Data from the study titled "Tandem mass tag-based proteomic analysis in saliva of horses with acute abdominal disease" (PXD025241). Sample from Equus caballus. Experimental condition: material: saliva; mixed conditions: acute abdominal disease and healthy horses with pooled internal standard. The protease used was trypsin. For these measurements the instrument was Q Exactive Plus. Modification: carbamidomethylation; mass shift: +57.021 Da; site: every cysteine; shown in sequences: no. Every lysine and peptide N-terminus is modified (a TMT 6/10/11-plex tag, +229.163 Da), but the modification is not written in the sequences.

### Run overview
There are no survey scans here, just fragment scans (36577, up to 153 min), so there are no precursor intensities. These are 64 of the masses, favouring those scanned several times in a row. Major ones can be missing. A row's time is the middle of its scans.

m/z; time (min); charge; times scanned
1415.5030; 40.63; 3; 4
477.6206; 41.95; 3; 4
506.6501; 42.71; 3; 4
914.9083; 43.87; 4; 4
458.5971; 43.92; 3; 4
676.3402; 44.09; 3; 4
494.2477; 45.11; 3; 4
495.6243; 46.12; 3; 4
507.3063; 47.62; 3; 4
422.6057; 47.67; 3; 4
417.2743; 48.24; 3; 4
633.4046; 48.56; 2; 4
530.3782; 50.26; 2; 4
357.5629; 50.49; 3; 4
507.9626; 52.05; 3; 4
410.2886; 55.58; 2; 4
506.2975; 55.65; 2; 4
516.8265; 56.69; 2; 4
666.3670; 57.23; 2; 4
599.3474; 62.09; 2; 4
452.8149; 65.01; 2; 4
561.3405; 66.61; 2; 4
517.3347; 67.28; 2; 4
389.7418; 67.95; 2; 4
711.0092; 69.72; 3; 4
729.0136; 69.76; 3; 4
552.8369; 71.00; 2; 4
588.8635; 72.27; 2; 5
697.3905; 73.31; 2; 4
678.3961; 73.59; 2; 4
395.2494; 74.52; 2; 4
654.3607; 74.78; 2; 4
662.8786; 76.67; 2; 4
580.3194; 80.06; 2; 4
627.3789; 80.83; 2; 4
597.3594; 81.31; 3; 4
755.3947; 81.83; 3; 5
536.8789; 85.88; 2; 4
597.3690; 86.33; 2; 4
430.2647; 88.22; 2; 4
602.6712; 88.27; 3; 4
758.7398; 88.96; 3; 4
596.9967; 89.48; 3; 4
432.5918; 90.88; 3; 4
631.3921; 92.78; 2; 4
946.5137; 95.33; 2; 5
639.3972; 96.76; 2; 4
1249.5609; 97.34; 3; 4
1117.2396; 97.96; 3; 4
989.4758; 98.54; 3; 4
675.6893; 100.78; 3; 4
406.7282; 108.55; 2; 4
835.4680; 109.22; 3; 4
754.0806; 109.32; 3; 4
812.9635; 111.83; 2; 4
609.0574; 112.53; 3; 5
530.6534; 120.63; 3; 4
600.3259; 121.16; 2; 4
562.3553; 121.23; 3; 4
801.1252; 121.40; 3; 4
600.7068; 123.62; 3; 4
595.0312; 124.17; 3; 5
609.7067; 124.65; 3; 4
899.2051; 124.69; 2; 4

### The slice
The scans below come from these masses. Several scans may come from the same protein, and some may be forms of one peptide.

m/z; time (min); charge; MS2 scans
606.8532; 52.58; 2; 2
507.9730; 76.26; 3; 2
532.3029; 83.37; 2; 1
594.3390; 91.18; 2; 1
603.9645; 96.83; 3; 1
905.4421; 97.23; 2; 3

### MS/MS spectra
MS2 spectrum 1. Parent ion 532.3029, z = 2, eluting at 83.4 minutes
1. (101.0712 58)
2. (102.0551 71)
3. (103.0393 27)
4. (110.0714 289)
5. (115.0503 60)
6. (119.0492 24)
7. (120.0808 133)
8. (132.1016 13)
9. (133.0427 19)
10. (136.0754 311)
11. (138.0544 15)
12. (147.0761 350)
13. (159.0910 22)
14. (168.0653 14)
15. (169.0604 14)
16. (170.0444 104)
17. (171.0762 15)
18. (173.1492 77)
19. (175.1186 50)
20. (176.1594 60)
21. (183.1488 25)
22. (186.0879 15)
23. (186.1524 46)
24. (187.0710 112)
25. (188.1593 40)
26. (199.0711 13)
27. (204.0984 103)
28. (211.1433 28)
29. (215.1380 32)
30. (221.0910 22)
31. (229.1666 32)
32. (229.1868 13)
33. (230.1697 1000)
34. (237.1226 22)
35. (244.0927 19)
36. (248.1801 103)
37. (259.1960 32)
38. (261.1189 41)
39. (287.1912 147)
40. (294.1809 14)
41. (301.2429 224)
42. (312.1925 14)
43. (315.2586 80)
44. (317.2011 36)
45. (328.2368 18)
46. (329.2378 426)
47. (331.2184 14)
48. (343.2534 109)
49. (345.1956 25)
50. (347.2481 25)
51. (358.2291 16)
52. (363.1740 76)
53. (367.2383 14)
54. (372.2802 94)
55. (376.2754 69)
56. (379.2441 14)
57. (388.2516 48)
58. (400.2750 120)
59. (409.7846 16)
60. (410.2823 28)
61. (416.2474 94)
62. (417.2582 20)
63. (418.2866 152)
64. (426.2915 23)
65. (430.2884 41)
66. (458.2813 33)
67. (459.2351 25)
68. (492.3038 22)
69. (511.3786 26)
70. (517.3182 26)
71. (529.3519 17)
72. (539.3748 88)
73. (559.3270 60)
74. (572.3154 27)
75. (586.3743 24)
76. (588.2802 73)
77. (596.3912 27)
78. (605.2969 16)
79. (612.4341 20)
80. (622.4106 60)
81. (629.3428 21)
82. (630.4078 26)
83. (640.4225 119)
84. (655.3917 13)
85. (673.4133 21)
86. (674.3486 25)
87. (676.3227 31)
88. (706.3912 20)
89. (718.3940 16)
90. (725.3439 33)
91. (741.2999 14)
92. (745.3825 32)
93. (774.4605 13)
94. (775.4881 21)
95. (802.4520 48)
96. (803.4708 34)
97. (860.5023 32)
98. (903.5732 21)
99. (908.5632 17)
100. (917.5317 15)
Plausible peptides:
- VPLTYGGQ - 99%
Protein: Joining chain of multimeric IgA and IgM (A0A9L0RV55)
Peak labels:
m/z 101.07: Q immonium
m/z 136.08: Y immonium
m/z 147.08: y1
m/z 186.09: y2-H2O
m/z 187.07: y2-NH3
m/z 204.10: y2
m/z 230.17: intact tag
m/z 244.09: y3-NH3
m/z 261.12: y3
m/z 294.18: internal PLT-H2O
m/z 301.24: a1
m/z 312.19: internal PLT
m/z 329.24: b1
m/z 426.29: b2
m/z 511.38: a3
m/z 539.37: b3
m/z 622.41: b4-H2O
m/z 640.42: b4
m/z 860.50: b6
m/z 917.53: b7

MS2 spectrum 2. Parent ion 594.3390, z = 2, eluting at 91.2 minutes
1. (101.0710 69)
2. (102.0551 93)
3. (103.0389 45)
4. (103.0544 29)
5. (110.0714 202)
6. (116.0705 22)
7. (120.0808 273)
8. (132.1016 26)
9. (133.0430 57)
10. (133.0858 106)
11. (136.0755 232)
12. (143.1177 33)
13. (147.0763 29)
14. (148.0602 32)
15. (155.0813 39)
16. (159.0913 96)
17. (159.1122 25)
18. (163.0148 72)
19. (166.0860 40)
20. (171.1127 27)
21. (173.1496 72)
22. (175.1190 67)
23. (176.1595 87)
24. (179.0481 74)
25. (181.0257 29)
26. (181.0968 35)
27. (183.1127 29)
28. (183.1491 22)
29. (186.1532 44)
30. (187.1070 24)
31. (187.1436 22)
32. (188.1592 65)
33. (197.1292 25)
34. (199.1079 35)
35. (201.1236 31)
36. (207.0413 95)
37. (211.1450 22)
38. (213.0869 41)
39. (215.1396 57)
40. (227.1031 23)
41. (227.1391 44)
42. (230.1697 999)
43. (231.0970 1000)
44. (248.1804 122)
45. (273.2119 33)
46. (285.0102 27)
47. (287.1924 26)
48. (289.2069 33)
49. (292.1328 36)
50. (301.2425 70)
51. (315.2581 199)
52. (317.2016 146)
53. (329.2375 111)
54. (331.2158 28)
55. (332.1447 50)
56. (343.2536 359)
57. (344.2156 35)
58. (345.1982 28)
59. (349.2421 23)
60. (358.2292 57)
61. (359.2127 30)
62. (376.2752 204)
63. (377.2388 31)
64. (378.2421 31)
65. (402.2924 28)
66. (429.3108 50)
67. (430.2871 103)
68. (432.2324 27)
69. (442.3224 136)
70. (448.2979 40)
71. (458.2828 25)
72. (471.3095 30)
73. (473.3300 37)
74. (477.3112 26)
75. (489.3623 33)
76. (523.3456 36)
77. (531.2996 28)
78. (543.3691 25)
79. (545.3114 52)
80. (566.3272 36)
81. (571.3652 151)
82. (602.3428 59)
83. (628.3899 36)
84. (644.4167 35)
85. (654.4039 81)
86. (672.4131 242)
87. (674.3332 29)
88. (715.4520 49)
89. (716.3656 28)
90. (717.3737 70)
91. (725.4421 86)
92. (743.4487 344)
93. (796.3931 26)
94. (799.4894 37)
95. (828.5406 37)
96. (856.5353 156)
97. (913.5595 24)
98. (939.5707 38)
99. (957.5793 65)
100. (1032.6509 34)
Plausible peptides:
- IVETALTPD - 99%
Protein: Joining chain of multimeric IgA and IgM (A0A9L0RV55)
Peak labels:
m/z 102.06: E immonium
m/z 213.09: y2-H2O
m/z 230.17: intact tag
m/z 231.10: y2
m/z 315.26: a1
m/z 332.14: y3
m/z 343.25: b1
m/z 442.32: b2
m/z 543.37: a3
m/z 571.37: b3
m/z 644.42: a4
m/z 654.40: b4-H2O
m/z 672.41: b4
m/z 715.45: a5
m/z 725.44: b5-H2O
m/z 743.45: b5
m/z 828.54: a6
m/z 856.54: b6
m/z 939.57: b7-H2O
m/z 957.58: b7

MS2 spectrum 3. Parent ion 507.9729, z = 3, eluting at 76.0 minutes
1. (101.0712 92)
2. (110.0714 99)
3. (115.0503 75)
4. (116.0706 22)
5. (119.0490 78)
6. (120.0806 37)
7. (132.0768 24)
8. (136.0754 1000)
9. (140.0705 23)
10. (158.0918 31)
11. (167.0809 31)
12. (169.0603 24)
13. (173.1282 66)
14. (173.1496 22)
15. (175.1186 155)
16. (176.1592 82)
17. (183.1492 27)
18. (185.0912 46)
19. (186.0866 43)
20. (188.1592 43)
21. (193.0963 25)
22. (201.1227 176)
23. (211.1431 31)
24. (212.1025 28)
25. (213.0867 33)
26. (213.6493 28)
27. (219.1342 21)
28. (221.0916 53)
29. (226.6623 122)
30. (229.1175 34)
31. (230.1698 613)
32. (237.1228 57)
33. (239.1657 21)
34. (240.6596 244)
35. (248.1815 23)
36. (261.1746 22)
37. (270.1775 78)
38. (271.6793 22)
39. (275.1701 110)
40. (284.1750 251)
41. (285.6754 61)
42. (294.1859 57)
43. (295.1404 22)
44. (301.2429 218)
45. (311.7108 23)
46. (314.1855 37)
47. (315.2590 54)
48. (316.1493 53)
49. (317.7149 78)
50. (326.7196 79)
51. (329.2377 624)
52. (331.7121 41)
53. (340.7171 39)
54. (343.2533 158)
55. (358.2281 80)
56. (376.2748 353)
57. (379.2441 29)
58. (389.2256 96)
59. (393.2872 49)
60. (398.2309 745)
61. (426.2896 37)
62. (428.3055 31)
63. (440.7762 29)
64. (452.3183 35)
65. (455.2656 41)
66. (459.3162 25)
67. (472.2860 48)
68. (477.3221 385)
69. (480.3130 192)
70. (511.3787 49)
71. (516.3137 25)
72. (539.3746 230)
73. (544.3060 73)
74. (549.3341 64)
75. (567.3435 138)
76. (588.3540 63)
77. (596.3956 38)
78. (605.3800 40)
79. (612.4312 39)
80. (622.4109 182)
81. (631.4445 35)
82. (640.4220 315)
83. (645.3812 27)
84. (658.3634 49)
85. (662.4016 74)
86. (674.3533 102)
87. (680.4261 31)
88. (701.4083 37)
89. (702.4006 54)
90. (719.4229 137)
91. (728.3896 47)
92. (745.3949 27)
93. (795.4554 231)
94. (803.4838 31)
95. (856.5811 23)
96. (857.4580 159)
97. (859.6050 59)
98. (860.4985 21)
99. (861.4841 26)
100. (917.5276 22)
Against scan 1, this peptide measures about 458.31 Da heavier. Shared peaks include that scan's b1, b2, b3, b4, b6 and b7. Moved by the same mass: scan 1's y1 to 605.38 (y3 here), y2 to 662.40 (y4 here), y3 to 719.42 (y5 here).
Plausible peptides:
- VPLTYGGQTK - 99%
Protein: Joining chain of multimeric IgA and IgM (A0A9L0RV55)
Peak labels:
m/z 101.07: Q immonium
m/z 136.08: Y immonium
m/z 230.17: intact tag
m/z 239.17: y2++
m/z 294.19: y3-H2O++
m/z 301.24: a1
m/z 329.24: b1
m/z 376.27: y1
m/z 426.29: b2
m/z 459.32: y2-H2O
m/z 477.32: y2
m/z 511.38: a3
m/z 539.37: b3
m/z 588.35: y3-NH3
m/z 605.38: y3
m/z 612.43: a4
m/z 622.41: b4-H2O
m/z 640.42: b4
m/z 645.38: y4-NH3
m/z 662.40: y4
m/z 701.41: y5-H2O
m/z 702.40: y5-NH3
m/z 719.42: y5
m/z 803.48: b5
m/z 860.50: b6
m/z 917.53: b7

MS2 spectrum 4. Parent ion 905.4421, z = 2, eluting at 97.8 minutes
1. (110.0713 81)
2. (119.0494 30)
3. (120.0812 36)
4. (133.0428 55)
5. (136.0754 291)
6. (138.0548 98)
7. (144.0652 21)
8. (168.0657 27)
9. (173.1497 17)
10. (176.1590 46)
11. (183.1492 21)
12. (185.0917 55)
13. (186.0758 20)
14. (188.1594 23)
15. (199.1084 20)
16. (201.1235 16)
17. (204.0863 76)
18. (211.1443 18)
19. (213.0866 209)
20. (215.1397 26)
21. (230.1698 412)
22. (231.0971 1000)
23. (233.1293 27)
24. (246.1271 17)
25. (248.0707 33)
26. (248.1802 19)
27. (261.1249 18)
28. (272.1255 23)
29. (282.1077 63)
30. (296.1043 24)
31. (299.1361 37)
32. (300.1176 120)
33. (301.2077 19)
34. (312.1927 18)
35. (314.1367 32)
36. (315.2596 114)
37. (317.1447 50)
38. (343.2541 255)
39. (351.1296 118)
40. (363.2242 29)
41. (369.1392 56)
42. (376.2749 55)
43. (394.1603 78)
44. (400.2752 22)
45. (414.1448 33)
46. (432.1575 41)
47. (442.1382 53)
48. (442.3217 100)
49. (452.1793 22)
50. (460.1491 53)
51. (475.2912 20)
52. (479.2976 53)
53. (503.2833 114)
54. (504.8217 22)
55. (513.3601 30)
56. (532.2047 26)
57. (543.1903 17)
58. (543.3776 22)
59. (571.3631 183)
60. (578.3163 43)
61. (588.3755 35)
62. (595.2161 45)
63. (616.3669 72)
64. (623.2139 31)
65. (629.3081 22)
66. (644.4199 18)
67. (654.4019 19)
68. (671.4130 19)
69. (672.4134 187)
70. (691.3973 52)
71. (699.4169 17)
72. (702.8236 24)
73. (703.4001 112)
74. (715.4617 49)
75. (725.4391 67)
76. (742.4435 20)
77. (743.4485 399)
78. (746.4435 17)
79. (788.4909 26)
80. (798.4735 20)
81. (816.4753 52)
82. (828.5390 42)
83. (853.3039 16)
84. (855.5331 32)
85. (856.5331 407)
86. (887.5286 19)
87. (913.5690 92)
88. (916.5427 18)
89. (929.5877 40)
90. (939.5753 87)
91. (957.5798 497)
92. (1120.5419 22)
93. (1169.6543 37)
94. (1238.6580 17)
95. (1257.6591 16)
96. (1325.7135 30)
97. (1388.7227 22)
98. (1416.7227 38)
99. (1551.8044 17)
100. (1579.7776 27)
Relative to scan 2, the neutral mass is about 622.21 Da heavier. Shared peaks include that scan's b1, b2, b3, b4, b5, b6, b7 and y2.
Plausible peptides:
- IVETALTPDSCYPD - 99%
Protein: Joining chain of multimeric IgA and IgM (A0A9L0RV55)
Peak labels:
m/z 133.04: C(cam) immonium
m/z 136.08: Y immonium
m/z 199.11: internal TP
m/z 213.09: y2-H2O
m/z 215.14: internal LT
m/z 230.17: intact tag
m/z 231.10: y2
m/z 233.13: internal YP-CO
m/z 248.07: internal SC
m/z 261.12: internal YP
m/z 282.11: internal PDS-H2O
m/z 300.12: internal PDS
m/z 312.19: internal LTP
m/z 314.14: internal TPD
m/z 315.26: a1
m/z 343.25: b1
m/z 394.16: y3
m/z 442.32: b2
m/z 460.15: internal PDSC
m/z 571.36: b3
m/z 623.21: y5-H2O
m/z 644.42: a4
m/z 654.40: b4-H2O
m/z 672.41: b4
m/z 725.44: b5-H2O
m/z 743.45: b5
m/z 828.54: a6
m/z 853.30: y7
m/z 856.53: b6
m/z 929.59: a7
m/z 939.58: b7-H2O
m/z 957.58: b7
m/z 1169.65: b9
m/z 1388.72: a11
m/z 1416.72: b11
m/z 1579.78: b12

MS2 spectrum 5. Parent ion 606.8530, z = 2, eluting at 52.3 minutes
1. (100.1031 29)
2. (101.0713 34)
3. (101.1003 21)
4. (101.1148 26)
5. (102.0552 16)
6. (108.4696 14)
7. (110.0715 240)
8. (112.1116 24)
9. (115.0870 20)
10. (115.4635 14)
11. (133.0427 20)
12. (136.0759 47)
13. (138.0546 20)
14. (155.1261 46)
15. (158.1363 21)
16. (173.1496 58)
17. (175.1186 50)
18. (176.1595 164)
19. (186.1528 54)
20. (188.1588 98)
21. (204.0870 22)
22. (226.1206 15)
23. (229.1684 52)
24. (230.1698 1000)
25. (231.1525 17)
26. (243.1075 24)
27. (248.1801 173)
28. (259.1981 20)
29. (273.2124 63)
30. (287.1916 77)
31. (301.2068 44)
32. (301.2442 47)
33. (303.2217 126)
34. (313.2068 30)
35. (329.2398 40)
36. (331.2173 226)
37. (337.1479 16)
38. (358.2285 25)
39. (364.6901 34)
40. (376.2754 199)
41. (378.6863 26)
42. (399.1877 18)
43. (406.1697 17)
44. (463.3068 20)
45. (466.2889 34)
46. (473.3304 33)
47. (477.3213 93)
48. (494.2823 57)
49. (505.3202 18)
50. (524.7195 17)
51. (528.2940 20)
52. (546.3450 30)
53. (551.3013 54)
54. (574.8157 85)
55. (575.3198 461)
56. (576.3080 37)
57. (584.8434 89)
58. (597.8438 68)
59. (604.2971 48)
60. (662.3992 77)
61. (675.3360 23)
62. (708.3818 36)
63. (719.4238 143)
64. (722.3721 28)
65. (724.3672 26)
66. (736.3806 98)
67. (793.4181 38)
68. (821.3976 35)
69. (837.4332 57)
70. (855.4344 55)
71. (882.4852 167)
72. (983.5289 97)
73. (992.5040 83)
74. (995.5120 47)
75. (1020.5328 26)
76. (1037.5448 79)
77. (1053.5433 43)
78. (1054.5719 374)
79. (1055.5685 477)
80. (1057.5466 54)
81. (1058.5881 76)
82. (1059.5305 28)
Against scan 3, this peptide measures about 309.21 Da lighter. Recurring here: that scan's y1, y2, y4 and y5. Moved by the same mass: scan 3's b4 to 331.22 (b1 here), b5 to 494.28 (b2 here), b6 to 551.30 (b3 here).
Plausible peptides:
- TYGGQTK - 90%
Protein: Joining chain of multimeric IgA and IgM (A0A9L0RV55)
Peak labels:
m/z 101.07: Q immonium
m/z 136.08: Y immonium
m/z 230.17: intact tag
m/z 243.11: internal GGQ
m/z 303.22: a1
m/z 331.22: b1
m/z 376.28: y1
m/z 406.17: internal YGGQ
m/z 466.29: a2
m/z 477.32: y2
m/z 494.28: b2
m/z 551.30: b3
m/z 597.84: precursor-H2O++
m/z 662.40: y4
m/z 708.38: a5
m/z 719.42: y5
m/z 736.38: b5
m/z 837.43: b6
m/z 882.49: y6

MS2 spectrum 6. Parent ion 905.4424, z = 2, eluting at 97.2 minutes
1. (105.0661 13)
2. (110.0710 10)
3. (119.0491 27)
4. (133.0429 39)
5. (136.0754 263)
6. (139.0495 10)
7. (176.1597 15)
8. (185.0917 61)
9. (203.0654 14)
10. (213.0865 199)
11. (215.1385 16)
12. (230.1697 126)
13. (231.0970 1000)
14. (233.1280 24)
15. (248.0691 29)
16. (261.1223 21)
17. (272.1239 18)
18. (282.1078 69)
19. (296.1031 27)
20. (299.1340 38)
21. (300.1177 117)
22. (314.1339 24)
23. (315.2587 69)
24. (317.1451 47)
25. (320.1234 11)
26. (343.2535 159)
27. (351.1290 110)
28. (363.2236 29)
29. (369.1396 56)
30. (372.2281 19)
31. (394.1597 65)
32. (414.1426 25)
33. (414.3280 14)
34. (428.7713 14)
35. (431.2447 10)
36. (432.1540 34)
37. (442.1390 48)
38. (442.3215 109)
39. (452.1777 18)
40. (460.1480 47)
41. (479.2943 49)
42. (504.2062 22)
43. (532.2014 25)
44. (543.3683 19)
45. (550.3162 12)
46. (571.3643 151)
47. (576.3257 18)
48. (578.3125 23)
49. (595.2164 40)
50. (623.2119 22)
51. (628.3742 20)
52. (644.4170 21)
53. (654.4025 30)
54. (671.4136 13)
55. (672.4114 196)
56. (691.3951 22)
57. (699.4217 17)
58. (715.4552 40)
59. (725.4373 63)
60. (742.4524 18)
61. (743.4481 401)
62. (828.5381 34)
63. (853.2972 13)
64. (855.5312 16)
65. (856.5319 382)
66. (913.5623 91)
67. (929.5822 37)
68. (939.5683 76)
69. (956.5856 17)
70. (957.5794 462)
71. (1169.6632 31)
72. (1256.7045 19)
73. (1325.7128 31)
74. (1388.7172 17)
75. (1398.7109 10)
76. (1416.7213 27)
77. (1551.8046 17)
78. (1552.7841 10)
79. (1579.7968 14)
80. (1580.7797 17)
Same precursor as scan 4. Shared peaks include that scan's b6, b7, b9, b11, b12, y2, y3 and y7.
Plausible peptides:
- IVETALTPDSCYPD - 99%
Protein: Joining chain of multimeric IgA and IgM (A0A9L0RV55)
Peak labels:
m/z 133.04: C(cam) immonium
m/z 136.08: Y immonium
m/z 203.07: internal DS
m/z 213.09: y2-H2O
m/z 215.14: internal LT
m/z 230.17: intact tag
m/z 231.10: y2
m/z 233.13: internal YP-CO
m/z 248.07: internal SC
m/z 261.12: internal YP
m/z 282.11: internal PDS-H2O
m/z 300.12: internal PDS
m/z 314.13: internal TPD
m/z 315.26: a1
m/z 343.25: b1
m/z 394.16: y3
m/z 414.33: a2
m/z 442.32: b2
m/z 460.15: internal PDSC
m/z 543.37: a3
m/z 571.36: b3
m/z 623.21: y5-H2O
m/z 644.42: a4
m/z 654.40: b4-H2O
m/z 672.41: b4
m/z 715.46: a5
m/z 725.44: b5-H2O
m/z 743.45: b5
m/z 828.54: a6
m/z 853.30: y7
m/z 856.53: b6
m/z 929.58: a7
m/z 939.57: b7-H2O
m/z 957.58: b7
m/z 1169.66: b9
m/z 1388.72: a11
m/z 1398.71: b11-H2O
m/z 1416.72: b11
m/z 1579.80: b12

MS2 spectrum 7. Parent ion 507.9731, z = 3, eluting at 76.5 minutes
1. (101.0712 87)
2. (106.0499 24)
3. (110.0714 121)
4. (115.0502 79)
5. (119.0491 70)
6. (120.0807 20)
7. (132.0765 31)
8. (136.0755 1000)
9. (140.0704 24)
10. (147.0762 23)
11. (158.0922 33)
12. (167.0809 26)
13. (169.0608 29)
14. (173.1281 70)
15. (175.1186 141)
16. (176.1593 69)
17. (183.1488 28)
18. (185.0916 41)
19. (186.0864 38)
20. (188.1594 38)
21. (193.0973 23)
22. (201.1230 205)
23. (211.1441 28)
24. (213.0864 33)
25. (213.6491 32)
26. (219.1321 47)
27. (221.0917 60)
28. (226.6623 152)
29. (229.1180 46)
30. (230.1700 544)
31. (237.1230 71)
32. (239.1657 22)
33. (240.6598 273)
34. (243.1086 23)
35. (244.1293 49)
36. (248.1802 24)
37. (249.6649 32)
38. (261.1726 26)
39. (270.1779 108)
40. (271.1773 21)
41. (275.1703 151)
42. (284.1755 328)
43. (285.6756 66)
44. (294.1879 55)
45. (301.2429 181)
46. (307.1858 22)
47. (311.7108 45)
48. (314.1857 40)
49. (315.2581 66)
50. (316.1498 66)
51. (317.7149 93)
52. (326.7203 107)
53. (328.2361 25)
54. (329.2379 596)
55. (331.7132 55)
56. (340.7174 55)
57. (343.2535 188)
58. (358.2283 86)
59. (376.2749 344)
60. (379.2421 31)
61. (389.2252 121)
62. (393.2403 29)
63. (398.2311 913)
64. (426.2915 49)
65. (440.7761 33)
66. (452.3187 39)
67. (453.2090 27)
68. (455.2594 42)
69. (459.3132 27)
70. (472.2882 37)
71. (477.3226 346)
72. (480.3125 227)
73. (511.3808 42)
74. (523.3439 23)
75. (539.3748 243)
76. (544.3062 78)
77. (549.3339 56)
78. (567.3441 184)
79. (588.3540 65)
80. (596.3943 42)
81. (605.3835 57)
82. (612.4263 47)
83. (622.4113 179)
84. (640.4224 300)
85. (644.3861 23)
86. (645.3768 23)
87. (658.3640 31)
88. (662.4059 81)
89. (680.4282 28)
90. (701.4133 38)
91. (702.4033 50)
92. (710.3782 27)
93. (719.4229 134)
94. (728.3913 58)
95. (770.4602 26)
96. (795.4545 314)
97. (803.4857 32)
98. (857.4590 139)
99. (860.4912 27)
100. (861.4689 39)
The same precursor as scan 3. Recurring here: that scan's b4, b5, y1, y2, y2++, y3, y4 and y5.
Plausible peptides:
- VPLTYGGQTK - 99%
Protein: Joining chain of multimeric IgA and IgM (A0A9L0RV55)
Peak labels:
m/z 101.07: Q immonium
m/z 136.08: Y immonium
m/z 230.17: intact tag
m/z 239.17: y2++
m/z 243.11: internal GGQ
m/z 294.19: y3-H2O++
m/z 301.24: a1
m/z 329.24: b1
m/z 376.27: y1
m/z 426.29: b2
m/z 459.31: y2-H2O
m/z 477.32: y2
m/z 511.38: a3
m/z 539.37: b3
m/z 588.35: y3-NH3
m/z 605.38: y3
m/z 612.43: a4
m/z 622.41: b4-H2O
m/z 640.42: b4
m/z 644.39: y4-H2O
m/z 645.38: y4-NH3
m/z 662.41: y4
m/z 701.41: y5-H2O
m/z 702.40: y5-NH3
m/z 719.42: y5
m/z 803.49: b5

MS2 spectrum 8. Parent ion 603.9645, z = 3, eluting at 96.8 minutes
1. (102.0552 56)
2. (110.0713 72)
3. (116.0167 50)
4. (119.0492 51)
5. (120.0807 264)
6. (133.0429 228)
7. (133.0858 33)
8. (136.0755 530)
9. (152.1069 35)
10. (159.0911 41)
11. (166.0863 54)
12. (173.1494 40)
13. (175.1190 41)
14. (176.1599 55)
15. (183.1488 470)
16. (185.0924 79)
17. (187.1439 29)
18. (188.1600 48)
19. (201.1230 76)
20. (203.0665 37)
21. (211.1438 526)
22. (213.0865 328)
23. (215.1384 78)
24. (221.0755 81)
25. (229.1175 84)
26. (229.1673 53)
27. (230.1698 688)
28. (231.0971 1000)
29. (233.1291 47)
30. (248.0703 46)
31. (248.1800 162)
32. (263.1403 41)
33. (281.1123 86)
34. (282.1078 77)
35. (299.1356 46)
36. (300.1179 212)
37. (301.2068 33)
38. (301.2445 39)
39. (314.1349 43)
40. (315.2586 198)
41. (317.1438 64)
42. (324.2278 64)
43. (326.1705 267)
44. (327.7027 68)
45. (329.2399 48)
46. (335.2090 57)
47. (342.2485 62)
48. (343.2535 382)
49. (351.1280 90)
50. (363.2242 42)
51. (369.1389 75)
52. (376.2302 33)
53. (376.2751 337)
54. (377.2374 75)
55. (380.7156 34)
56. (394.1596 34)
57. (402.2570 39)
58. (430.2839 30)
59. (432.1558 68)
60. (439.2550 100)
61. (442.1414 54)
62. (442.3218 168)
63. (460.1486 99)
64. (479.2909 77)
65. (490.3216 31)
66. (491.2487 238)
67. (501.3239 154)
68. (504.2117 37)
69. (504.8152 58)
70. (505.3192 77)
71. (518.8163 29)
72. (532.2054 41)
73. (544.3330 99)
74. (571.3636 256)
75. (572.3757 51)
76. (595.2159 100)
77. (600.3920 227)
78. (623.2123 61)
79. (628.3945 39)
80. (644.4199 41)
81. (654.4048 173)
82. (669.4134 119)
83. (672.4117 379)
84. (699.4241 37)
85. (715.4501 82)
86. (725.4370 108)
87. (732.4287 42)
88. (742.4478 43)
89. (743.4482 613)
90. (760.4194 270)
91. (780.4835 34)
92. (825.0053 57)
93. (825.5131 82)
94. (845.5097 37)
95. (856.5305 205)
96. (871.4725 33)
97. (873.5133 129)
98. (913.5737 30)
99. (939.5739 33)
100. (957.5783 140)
Same neutral mass as scan 6, in a different charge state and at about the same time. Recurring here: scan 6's b2, b3, b4, b5, b6, b7, y2 and y3.
Plausible peptides:
- IVETALTPDSCYPD - 99%
Protein: Joining chain of multimeric IgA and IgM (A0A9L0RV55)
Peak labels:
m/z 102.06: E immonium
m/z 133.04: C(cam) immonium
m/z 136.08: Y immonium
m/z 213.09: y2-H2O
m/z 230.17: intact tag
m/z 231.10: y2
m/z 282.11: internal PDS-H2O
m/z 300.12: internal PDS
m/z 314.13: internal TPD
m/z 315.26: a1
m/z 343.25: b1
m/z 394.16: y3
m/z 442.32: b2
m/z 460.15: internal PDSC
m/z 571.36: b3
m/z 623.21: y5-H2O
m/z 644.42: a4
m/z 654.40: b4-H2O
m/z 672.41: b4
m/z 715.45: a5
m/z 725.44: b5-H2O
m/z 743.45: b5
m/z 856.53: b6
m/z 939.57: b7-H2O
m/z 957.58: b7

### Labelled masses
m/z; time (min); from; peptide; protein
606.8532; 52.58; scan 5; TYGGQTK; Joining chain of multimeric IgA and IgM (A0A9L0RV55)
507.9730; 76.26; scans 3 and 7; VPLTYGGQTK; Joining chain of multimeric IgA and IgM (A0A9L0RV55)
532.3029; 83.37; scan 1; VPLTYGGQ; Joining chain of multimeric IgA and IgM (A0A9L0RV55)
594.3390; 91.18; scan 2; IVETALTPD; Joining chain of multimeric IgA and IgM (A0A9L0RV55)
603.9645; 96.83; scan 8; IVETALTPDSCYPD; Joining chain of multimeric IgA and IgM (A0A9L0RV55)
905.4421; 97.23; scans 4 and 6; IVETALTPDSCYPD; Joining chain of multimeric IgA and IgM (A0A9L0RV55)

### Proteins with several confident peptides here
- Scans 1, 2, 3, 4, 5, 6, 7 and 8: 5 peptides of Joining chain of multimeric IgA and IgM (A0A9L0RV55). These scans cover residues 328-351 of its 351 residues.